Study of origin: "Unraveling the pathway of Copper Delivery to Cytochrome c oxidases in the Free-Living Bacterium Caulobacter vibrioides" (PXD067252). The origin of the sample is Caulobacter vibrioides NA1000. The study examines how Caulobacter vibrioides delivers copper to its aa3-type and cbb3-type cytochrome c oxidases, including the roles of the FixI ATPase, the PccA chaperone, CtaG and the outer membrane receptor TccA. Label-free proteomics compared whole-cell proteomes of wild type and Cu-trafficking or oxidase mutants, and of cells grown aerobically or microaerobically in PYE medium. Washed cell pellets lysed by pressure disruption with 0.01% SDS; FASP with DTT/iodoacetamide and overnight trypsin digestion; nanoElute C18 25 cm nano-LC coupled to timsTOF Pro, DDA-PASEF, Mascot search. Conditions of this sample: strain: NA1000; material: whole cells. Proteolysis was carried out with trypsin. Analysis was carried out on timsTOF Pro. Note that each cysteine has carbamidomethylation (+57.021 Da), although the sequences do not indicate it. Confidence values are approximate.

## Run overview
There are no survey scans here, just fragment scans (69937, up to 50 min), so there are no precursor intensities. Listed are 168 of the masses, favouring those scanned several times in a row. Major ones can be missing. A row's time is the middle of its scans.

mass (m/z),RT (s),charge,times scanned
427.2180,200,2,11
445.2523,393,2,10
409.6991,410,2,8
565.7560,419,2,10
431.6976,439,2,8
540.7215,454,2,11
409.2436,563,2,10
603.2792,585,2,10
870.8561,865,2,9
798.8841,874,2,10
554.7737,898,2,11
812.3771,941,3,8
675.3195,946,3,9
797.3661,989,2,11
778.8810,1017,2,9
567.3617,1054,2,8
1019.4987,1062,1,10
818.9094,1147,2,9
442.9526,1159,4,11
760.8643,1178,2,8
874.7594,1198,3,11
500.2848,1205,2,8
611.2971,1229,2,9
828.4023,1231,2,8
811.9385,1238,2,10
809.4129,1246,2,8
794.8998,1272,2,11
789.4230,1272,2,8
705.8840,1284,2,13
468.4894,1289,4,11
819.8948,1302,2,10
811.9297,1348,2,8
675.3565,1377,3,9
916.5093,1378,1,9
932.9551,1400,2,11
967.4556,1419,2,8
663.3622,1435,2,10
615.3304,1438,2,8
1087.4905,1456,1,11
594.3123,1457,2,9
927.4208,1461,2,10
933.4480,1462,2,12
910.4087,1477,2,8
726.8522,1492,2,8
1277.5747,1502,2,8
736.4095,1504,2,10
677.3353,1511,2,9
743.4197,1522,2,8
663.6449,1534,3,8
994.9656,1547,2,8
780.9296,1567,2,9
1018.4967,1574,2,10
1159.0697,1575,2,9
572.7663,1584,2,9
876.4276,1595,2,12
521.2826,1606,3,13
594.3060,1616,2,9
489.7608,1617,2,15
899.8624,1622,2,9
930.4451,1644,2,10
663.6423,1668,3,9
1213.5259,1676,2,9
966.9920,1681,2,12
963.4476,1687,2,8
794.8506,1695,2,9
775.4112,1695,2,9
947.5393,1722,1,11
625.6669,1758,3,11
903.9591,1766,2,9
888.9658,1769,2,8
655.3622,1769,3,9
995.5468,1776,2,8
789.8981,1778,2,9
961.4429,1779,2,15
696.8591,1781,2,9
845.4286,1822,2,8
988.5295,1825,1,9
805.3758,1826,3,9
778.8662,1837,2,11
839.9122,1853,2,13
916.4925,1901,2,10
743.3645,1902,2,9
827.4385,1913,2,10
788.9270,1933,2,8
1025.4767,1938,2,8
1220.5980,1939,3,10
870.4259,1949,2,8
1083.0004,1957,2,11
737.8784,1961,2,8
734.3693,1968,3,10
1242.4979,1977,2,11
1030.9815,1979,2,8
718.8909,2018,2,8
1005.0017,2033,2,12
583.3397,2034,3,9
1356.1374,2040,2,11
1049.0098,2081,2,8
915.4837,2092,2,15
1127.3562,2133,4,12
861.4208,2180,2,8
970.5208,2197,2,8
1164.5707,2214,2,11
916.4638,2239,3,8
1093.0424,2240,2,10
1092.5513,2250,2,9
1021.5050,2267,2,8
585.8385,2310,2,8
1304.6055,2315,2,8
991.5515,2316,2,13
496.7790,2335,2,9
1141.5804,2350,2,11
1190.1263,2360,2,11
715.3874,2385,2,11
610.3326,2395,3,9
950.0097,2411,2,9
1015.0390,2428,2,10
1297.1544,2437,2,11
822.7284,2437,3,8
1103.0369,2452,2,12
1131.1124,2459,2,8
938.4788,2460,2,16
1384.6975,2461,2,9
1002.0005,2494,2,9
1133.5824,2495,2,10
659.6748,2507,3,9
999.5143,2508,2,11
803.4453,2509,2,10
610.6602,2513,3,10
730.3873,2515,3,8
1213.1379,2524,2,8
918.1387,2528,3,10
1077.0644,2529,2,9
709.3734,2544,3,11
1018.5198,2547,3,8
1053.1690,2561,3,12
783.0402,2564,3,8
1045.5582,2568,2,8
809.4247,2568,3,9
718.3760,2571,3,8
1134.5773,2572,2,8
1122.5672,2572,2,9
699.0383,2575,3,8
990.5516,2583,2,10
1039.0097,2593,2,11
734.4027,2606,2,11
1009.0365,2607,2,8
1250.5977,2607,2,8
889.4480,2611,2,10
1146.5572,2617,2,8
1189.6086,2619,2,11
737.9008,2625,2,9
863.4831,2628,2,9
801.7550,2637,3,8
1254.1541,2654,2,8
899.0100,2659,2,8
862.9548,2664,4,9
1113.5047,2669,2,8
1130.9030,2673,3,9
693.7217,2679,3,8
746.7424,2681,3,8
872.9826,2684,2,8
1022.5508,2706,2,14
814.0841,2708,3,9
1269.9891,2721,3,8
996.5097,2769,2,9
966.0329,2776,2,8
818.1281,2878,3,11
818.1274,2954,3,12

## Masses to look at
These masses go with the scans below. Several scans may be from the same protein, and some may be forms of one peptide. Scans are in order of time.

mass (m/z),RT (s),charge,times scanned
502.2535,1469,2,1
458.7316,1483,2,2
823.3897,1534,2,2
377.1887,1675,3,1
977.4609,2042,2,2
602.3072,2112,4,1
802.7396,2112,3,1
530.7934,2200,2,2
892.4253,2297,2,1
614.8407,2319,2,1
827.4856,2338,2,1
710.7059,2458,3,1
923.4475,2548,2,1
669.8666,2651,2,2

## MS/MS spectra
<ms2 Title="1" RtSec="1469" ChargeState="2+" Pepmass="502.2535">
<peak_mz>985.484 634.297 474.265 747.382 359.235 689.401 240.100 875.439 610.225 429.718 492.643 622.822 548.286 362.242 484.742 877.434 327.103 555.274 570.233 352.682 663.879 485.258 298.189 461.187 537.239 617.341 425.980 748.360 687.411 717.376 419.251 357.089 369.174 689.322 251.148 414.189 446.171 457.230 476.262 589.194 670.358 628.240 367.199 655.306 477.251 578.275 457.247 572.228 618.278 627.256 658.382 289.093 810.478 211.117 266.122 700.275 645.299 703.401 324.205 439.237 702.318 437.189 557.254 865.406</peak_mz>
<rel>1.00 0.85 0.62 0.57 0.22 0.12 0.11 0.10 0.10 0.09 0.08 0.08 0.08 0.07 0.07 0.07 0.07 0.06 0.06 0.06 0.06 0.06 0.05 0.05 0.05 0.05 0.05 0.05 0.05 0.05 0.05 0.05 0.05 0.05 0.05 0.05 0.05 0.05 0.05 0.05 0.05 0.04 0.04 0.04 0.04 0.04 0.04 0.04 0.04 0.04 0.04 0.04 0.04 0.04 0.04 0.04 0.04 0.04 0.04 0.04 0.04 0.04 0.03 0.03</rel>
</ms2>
Assigned peaks:
ion	m/z
b2-NH3	240.100
y3	359.235
y4	474.265
b5-H2O	627.256
b5-NH3	628.240
y5	634.297
y6	747.382
y7	875.439
Rank 1: QQLCDALR
Est. probability: 0.99
Close rivals: nothing close
Source protein: Nickel-responsive regulator NikR (CCNA_01902, A0A0H3C7P4)

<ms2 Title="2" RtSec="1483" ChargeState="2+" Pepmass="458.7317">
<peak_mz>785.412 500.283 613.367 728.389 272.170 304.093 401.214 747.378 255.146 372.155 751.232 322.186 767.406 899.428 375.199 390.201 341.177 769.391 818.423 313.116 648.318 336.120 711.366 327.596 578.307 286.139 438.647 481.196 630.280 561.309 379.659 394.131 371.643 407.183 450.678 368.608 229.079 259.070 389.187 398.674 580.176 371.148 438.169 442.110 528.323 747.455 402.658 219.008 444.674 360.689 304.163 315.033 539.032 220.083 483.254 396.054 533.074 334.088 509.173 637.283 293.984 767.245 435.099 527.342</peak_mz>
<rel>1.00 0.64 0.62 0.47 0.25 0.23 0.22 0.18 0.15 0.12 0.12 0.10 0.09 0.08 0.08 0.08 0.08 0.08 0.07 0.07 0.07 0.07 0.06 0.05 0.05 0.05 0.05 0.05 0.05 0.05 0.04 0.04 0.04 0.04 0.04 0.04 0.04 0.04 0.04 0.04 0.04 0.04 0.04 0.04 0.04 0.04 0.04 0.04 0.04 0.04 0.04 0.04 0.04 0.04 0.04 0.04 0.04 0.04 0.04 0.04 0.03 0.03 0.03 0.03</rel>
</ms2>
Assigned peaks: none
Rank 1: no confident match

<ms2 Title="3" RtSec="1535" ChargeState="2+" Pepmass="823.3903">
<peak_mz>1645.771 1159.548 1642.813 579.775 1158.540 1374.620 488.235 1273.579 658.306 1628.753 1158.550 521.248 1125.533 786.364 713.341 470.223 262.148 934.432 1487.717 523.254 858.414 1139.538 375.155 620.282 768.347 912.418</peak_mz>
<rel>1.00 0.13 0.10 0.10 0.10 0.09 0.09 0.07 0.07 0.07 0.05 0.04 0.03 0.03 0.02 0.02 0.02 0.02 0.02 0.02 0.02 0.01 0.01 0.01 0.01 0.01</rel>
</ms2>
Assigned peaks:
ion	m/z
y2	262.148
b5-H2O	470.223
b5	488.235
y4	521.248
y9++	579.775
y5	658.306
b7	713.341
y6-H2O	768.347
y6	786.364
b10	1125.533
y9	1158.550
y10	1273.579
y11	1374.620
y12	1487.717
parent	1645.771
Rank 1: TGITDPQFQHQMSR
Est. probability: 0.99
Close rivals: nothing close
Source protein: Alpha-methylacyl-CoA racemase (CCNA_01917, A0A0H3C7Q8)

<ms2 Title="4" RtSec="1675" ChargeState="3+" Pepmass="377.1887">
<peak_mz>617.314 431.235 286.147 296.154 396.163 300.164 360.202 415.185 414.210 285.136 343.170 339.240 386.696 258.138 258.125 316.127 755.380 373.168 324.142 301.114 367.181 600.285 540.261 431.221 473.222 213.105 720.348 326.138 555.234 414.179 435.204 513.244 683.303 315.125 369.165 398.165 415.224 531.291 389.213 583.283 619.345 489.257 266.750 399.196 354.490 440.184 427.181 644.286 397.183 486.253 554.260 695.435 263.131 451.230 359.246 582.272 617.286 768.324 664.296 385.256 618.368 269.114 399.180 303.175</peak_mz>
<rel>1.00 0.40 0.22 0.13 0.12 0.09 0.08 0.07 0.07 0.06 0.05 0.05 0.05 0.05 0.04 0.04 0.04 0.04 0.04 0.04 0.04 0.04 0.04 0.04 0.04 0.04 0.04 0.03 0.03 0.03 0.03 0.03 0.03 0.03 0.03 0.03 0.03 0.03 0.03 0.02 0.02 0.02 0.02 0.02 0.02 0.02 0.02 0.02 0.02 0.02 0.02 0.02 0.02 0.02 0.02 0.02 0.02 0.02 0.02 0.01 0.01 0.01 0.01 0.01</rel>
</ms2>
Assigned peaks:
ion	m/z
int(WA)	258.125
int(FH)	285.136
y3-NH3	286.147
y3	303.175
int(HW)	324.142
y4-NH3	343.170
y4	360.202
int(EFH-H2O)	396.163
int(EFH)	414.179
y5-NH3	414.210
y5	431.235
y8++	451.230
b4	513.244
y6-NH3	600.285
y6	617.314
Rank 1: VEFHWAGGAR
Est. probability: 0.99
Close rivals: nothing close
Source protein: Endoglucanase H (CCNA_02137, A0A0H3C9N9)

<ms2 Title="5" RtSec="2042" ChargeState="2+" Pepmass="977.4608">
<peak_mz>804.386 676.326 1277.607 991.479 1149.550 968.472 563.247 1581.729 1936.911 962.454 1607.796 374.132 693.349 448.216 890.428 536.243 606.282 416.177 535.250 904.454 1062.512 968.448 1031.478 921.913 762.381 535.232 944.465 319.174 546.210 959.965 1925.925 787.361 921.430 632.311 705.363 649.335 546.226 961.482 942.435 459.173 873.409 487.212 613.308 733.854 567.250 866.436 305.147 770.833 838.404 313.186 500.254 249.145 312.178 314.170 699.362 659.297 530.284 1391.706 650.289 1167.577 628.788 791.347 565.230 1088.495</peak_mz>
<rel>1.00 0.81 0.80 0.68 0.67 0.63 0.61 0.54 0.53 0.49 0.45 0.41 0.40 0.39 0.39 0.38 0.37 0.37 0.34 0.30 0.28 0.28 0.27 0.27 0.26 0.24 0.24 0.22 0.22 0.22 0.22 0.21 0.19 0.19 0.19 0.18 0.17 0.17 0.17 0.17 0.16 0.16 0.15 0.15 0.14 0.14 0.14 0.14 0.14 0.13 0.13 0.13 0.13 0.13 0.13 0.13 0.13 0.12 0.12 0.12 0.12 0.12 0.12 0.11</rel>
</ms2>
Assigned peaks: none
Rank 1: unassigned
Several fragments fit a peptide of similar m/z: ATDQFLQSASLNAASESGR, 2+, precursor 976.97. Ions: y3 319.174, b4 416.177, y4 448.216, y5 535.250, b5 563.247, y6 606.282, b6 676.326, b7 804.386, y9 904.454, b9 962.454, y10 991.479, y11 1062.512, y12 1149.550, y13 1277.607

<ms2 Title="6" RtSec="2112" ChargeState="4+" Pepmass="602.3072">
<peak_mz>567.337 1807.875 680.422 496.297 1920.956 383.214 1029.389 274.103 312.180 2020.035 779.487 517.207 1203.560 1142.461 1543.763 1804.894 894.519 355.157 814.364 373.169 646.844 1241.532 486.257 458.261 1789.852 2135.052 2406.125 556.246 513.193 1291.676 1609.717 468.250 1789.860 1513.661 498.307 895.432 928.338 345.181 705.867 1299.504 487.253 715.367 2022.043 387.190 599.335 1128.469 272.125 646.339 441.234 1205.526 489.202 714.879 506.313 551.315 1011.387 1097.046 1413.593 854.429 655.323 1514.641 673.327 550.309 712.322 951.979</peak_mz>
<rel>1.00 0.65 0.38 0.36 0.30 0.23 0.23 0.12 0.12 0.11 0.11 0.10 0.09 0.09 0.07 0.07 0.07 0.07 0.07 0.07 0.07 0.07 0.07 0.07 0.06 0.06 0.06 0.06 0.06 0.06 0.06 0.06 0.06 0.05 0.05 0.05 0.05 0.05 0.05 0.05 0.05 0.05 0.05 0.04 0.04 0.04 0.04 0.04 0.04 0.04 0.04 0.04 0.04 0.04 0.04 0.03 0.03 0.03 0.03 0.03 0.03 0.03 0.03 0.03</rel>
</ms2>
Assigned peaks:
ion	m/z
int(GDV)	272.125
int(TGD)	274.103
y2	312.180
int(TGDV)	373.169
y3	383.214
b4	387.190
a5	458.261
b5-H2O	468.250
b5	486.257
y4	496.297
int(PDNAD)	513.193
int(TYDH)	517.207
y5-NH3	550.309
y5	567.337
b6	599.335
y12++	646.339
y6	680.422
y13-H2O++	705.867
b13-H2O++	712.322
y13++	714.879
y7	779.487
b15++	814.364
y8	894.519
y16-H2O++	895.432
y17-H2O++	951.979
y12	1291.676
y14	1543.763
b15-H2O	1609.717
y16-H2O	1789.860
y16	1807.875
y17	1920.956
y18	2020.035
y19	2135.052
Rank 1: LTGDVITYDHPDNADVIAIAHR
Est. probability: 0.99
Close rivals: nothing close
Source protein: Tetratricopeptide repeat family protein (CCNA_00141, A0A0H3C4K3)

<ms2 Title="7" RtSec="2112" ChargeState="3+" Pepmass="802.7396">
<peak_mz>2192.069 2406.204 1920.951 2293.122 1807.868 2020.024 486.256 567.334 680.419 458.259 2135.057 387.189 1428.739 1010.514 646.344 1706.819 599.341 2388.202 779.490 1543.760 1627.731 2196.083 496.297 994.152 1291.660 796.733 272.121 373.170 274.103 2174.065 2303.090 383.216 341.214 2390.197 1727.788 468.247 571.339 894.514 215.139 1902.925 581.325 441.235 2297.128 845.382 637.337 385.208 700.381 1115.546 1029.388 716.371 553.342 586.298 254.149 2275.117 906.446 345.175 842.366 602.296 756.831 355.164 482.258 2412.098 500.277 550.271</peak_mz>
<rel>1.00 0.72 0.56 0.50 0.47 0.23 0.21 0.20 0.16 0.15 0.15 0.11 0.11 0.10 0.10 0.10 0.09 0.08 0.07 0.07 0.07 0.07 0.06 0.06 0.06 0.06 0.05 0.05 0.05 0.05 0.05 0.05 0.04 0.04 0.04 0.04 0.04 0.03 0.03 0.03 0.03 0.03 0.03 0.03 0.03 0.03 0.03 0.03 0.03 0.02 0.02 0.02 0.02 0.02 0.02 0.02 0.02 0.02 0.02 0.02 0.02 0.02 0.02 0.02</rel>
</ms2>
Same neutral mass as scan 6, in a different charge state and at about the same time. The peaks in common include that scan's y8, y12, y12++, y14, y16, y17, y18 and y19.
Assigned peaks:
ion	m/z
b2	215.139
b3-H2O	254.149
int(GDV)	272.121
int(TGD)	274.103
int(TGDV)	373.170
y3	383.216
int(GDVI)	385.208
b4	387.189
a5	458.259
b5-H2O	468.247
b5	486.256
y4	496.297
y5	567.334
b6-H2O	581.325
b6	599.341
y12-H2O++	637.337
y12++	646.344
y6	680.419
b7	700.381
y7	779.490
parent-H2O+++	796.733
y8	894.514
y18++	1010.514
b10	1115.546
y12	1291.660
y13	1428.739
y14	1543.760
b15	1627.731
y15	1706.819
y16	1807.868
y17-H2O	1902.925
y17	1920.951
y18	2020.024
y19	2135.057
y20-H2O	2174.065
y20	2192.069
y21-H2O	2275.117
y21	2293.122
parent	2406.204
Rank 1: LTGDVITYDHPDNADVIAIAHR
Est. probability: 0.99
Close rivals: nothing close
Source protein: Tetratricopeptide repeat family protein (CCNA_00141, A0A0H3C4K3)

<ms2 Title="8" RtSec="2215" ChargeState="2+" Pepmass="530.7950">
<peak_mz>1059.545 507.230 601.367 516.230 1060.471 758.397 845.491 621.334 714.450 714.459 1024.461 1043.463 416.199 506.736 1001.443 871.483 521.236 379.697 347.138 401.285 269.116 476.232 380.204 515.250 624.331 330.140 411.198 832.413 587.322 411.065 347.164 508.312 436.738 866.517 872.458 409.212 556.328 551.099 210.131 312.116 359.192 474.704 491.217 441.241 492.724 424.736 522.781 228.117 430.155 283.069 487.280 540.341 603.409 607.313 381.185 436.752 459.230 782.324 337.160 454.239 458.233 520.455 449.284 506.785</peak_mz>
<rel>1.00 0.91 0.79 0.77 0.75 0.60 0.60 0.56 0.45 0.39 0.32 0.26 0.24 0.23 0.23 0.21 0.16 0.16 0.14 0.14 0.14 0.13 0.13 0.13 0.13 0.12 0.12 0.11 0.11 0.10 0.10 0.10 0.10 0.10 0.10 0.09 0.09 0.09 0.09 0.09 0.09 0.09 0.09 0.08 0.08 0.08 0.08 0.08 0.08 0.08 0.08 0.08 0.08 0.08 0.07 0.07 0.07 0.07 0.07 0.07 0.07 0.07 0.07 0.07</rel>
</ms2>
Assigned peaks:
ion	m/z
b3	347.138
y3	401.285
y8++	487.280
y5	601.367
y6	714.450
y7	845.491
Rank 1: SQMIAELIR
Est. probability: 0.99
Close rivals: nothing close
Source protein: Nickel-responsive regulator NikR (CCNA_01902, A0A0H3C7P4)

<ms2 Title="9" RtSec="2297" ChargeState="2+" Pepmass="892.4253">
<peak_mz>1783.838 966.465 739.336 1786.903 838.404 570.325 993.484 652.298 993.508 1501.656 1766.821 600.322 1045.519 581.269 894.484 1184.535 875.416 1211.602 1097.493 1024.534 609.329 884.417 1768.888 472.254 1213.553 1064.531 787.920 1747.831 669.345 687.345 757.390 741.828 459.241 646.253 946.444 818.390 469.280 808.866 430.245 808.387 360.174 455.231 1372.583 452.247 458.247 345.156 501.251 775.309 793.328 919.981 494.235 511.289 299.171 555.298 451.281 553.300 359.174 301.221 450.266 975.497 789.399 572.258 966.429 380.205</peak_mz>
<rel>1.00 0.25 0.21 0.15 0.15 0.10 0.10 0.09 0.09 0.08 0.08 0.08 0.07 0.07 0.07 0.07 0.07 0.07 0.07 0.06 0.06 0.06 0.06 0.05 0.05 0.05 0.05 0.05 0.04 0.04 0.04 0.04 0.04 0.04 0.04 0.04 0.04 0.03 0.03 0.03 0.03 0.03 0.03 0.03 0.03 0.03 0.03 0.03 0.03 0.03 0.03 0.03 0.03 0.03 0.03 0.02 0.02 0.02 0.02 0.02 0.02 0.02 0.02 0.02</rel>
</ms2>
Assigned peaks:
ion	m/z
int(LQG)	299.171
b5-NH3	452.247
y9++	455.231
b5	469.280
y4	494.235
y5	581.269
b6	600.322
y6	652.298
b7-H2O	669.345
b7	687.345
y7	739.336
y15-H2O++	741.828
b8	818.390
y8	838.404
b9	875.416
b10	946.444
y10	966.465
b11	1045.519
y11	1097.493
y12	1184.535
y14	1372.583
parent	1783.838
Rank 1: VALQGMSMGAVSASDFGR
Est. probability: 0.99
Close rivals: nothing close
Source protein: Endoglucanase H (CCNA_02137, A0A0H3C9N9)
Probable second peptide in the scan: IMNVIGEPIDEQGPIR, 2+, precursor 890.97. Ions: b3 359.174, b7 757.390, y9 1024.534, b11 1211.602

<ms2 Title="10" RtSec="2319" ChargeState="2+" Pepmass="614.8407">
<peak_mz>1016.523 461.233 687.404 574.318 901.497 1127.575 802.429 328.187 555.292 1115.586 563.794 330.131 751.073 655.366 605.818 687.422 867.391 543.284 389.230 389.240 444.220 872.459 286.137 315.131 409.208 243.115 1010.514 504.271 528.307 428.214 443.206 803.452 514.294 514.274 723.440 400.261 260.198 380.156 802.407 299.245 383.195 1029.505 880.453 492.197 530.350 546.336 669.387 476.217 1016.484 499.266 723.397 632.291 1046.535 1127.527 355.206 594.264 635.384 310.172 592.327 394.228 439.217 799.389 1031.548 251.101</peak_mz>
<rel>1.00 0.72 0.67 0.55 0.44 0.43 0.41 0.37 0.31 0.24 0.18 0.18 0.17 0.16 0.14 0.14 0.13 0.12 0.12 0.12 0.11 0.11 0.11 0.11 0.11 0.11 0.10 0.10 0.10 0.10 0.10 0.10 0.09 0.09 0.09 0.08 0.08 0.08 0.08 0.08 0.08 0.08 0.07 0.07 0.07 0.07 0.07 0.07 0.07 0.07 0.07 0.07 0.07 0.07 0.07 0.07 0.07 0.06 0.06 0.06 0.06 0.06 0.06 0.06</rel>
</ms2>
Assigned peaks:
ion	m/z
int(LGD)	286.137
b3-H2O	310.172
int(GDAA)	315.131
b3	328.187
int(DVD)	330.131
y5	461.233
y6	574.318
b6	655.366
y7-H2O	669.387
y7	687.404
y8	802.429
y9	901.497
y10	1016.523
y11	1115.586
Rank 1: LVDVDLLGDAAK
Est. probability: 0.99
Close rivals: nothing close
Source protein: Endoglucanase H (CCNA_02137, A0A0H3C9N9)

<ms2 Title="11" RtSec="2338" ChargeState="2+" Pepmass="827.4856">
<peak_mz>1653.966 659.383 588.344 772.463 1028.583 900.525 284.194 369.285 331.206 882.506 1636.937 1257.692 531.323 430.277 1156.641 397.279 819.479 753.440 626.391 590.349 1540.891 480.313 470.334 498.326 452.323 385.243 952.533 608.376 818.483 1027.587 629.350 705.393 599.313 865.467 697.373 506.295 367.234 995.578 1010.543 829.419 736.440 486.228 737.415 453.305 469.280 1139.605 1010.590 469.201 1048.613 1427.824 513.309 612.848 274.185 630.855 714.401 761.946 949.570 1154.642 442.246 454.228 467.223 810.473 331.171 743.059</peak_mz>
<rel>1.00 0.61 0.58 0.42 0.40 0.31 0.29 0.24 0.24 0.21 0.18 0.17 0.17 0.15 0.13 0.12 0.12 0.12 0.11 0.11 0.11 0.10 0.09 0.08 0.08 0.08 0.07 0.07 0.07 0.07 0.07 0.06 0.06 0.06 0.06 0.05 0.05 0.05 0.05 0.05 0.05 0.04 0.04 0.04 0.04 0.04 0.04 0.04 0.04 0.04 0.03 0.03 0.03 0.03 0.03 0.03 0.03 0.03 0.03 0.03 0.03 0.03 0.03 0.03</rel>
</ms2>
Assigned peaks:
ion	m/z
y2	274.185
b3	284.194
y3	331.206
a4	369.285
int(LGLT)	385.243
b4	397.279
y4	430.277
y9-NH3++	442.246
a5	470.334
b5-H2O	480.313
int(TQQQ)	486.228
b5	498.326
y5-H2O	513.309
y5	531.323
y6	588.344
b6-H2O	608.376
b6	626.391
y12++	629.350
y7	659.383
y14-H2O++	705.393
y14++	714.401
b7-H2O	736.440
b7-NH3	737.415
y15-H2O++	761.946
y8	772.463
parent-H2O++	818.483
b8-NH3	865.467
b8	882.506
y9	900.525
b9	995.578
y10-H2O	1010.590
y10	1028.583
b10-H2O	1048.613
y11-NH3	1139.605
y11	1156.641
y12	1257.692
y14	1427.824
y15	1540.891
parent	1653.966
Rank 1: LLGLTQQQLAGTVGVR
Est. probability: 0.99
Close rivals: nothing close
Source protein: Transcriptional regulator of stalk biogenesis staR (staR, A0A0H3C9J9)

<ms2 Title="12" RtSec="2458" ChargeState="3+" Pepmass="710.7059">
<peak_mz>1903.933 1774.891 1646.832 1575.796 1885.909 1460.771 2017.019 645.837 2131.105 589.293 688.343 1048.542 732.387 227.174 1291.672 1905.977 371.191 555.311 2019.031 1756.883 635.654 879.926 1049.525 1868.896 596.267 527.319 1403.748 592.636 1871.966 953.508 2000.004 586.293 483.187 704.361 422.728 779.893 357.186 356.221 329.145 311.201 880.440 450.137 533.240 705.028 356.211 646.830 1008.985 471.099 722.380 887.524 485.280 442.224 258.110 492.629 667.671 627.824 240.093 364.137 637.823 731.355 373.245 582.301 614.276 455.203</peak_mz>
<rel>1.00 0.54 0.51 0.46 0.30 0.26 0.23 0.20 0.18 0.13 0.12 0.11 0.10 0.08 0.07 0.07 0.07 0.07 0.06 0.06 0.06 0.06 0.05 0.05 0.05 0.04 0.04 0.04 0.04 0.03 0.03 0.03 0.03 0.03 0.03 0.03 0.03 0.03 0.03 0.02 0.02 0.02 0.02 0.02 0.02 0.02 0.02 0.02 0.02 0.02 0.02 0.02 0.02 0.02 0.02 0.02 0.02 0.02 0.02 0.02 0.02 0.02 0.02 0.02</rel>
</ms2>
Assigned peaks:
ion	m/z
b2	227.174
int(EQ)	258.110
int(EQA)	329.145
b3	356.221
int(LEQ)	371.191
y7++	422.728
a5	527.319
b5	555.311
y10++	589.293
y11++	645.837
y6	688.343
parent-NH3+++	705.028
y13-NH3++	722.380
y14-NH3++	779.893
y9	1048.542
y12	1403.748
y13	1460.771
y14	1575.796
y15	1646.832
y16-H2O	1756.883
y16	1774.891
y17-H2O	1885.909
y17	1903.933
y18-NH3	2000.004
y18	2017.019
Rank 1: LLEQADGLIEGFRPGVMER
Est. probability: 0.99
Close rivals: nothing close
Source protein: Alpha-methylacyl-CoA racemase (CCNA_01917, A0A0H3C7Q8)

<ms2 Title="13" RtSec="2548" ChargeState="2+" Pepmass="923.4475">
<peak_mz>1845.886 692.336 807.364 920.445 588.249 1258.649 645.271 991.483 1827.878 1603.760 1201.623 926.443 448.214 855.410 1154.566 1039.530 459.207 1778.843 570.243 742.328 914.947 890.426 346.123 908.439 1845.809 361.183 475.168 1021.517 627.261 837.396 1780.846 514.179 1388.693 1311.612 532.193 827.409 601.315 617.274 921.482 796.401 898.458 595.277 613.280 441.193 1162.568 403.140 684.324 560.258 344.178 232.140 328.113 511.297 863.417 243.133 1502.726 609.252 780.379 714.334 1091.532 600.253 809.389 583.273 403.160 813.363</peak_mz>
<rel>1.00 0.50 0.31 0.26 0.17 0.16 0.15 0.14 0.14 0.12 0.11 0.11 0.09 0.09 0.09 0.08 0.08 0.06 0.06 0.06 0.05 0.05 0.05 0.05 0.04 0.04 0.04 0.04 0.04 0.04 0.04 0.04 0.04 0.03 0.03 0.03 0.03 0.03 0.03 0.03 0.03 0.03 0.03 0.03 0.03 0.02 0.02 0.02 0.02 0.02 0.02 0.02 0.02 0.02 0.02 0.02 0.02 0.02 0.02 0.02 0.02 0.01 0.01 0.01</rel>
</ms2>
Assigned peaks:
ion	m/z
y2	232.140
b2	243.133
int(ETD-H2O)	328.113
b3	344.178
int(ETD)	346.123
y3	361.183
b4-H2O	441.193
y4	448.214
b4	459.207
int(ETDE)	475.168
a5	560.258
b5-H2O	570.243
b5	588.249
y5	595.277
y11++	601.315
a6	617.274
b6-H2O	627.261
b6	645.271
y6	692.336
a7	714.334
b7	742.328
y7	807.364
a8	827.409
b8-H2O	837.396
b8	855.410
b9-H2O	908.439
y8	920.445
b9	926.443
y9	991.483
b10-H2O	1021.517
b10	1039.530
b11	1154.566
y11	1201.623
y12	1258.649
y14	1502.726
y15	1603.760
parent	1845.886
Rank 1: IETDEGPLALDPFSEGR
Est. probability: 0.99
Close rivals: nothing close
Source protein: Tetratricopeptide repeat family protein (CCNA_00141, A0A0H3C4K3)

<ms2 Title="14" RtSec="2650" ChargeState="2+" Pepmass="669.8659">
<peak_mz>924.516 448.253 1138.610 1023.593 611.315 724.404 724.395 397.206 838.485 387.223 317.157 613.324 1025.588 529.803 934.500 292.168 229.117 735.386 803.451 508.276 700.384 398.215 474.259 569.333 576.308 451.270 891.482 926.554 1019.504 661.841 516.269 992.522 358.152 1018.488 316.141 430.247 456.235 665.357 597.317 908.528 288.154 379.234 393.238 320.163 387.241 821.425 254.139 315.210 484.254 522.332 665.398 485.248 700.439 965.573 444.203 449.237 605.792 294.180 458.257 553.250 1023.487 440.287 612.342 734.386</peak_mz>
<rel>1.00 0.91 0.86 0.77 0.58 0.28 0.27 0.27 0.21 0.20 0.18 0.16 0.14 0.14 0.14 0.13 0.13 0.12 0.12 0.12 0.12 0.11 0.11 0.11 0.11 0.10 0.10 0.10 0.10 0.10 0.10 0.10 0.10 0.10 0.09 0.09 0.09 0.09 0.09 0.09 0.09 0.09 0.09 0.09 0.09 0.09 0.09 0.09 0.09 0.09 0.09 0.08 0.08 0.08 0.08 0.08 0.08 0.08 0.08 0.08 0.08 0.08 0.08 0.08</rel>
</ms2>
Assigned peaks:
ion	m/z
int(ID)	229.117
a3	288.154
y2	294.180
b4-H2O	397.206
y4-H2O	430.247
y4	448.253
b6-H2O	597.317
y5	611.315
y6	724.404
b8	891.482
y8	924.516
y9	1023.593
y10	1138.610
Rank 1: SIDVSLLYGPFK
Est. probability: 0.99
Close rivals: nothing close
Source protein: Coenzyme Q-binding protein (CCNA_01810, A0A0H3C8V5)

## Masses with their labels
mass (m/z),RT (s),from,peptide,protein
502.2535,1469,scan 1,QQLCDALR,Nickel-responsive regulator NikR (A0A0H3C7P4)
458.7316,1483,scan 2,unlabelled,-
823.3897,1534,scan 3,TGITDPQFQHQMSR,Alpha-methylacyl-CoA racemase (A0A0H3C7Q8)
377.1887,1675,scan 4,VEFHWAGGAR,Endoglucanase H (A0A0H3C9N9)
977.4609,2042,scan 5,unlabelled,-
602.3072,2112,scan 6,LTGDVITYDHPDNADVIAIAHR,Tetratricopeptide repeat family protein (A0A0H3C4K3)
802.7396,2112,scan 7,LTGDVITYDHPDNADVIAIAHR,Tetratricopeptide repeat family protein (A0A0H3C4K3)
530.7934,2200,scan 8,SQMIAELIR,Nickel-responsive regulator NikR (A0A0H3C7P4)
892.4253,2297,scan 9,VALQGMSMGAVSASDFGR,Endoglucanase H (A0A0H3C9N9)
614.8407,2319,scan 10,LVDVDLLGDAAK,Endoglucanase H (A0A0H3C9N9)
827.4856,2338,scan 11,LLGLTQQQLAGTVGVR,staR
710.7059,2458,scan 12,LLEQADGLIEGFRPGVMER,Alpha-methylacyl-CoA racemase (A0A0H3C7Q8)
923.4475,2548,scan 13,IETDEGPLALDPFSEGR,Tetratricopeptide repeat family protein (A0A0H3C4K3)
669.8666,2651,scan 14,SIDVSLLYGPFK,Coenzyme Q-binding protein (A0A0H3C8V5)

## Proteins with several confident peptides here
- Scans 1 and 8: 2 peptides of Nickel-responsive regulator NikR (CCNA_01902, A0A0H3C7P4). These scans cover residues 39-47 and 119-126 of its 162 residues.
- Scans 3 and 12: 2 peptides of Alpha-methylacyl-CoA racemase (CCNA_01917, A0A0H3C7Q8). These scans cover residues 74-92 and 252-265 of its 375 residues.
- Scans 4, 9 and 10: 3 peptides of Endoglucanase H (CCNA_02137, A0A0H3C9N9). These scans cover residues 50-59, 732-743 and 908-925 of its 958 residues.
- Scans 6, 7 and 13: 2 peptides of Tetratricopeptide repeat family protein (CCNA_00141, A0A0H3C4K3). These scans cover residues 77-98 and 134-150 of its 271 residues.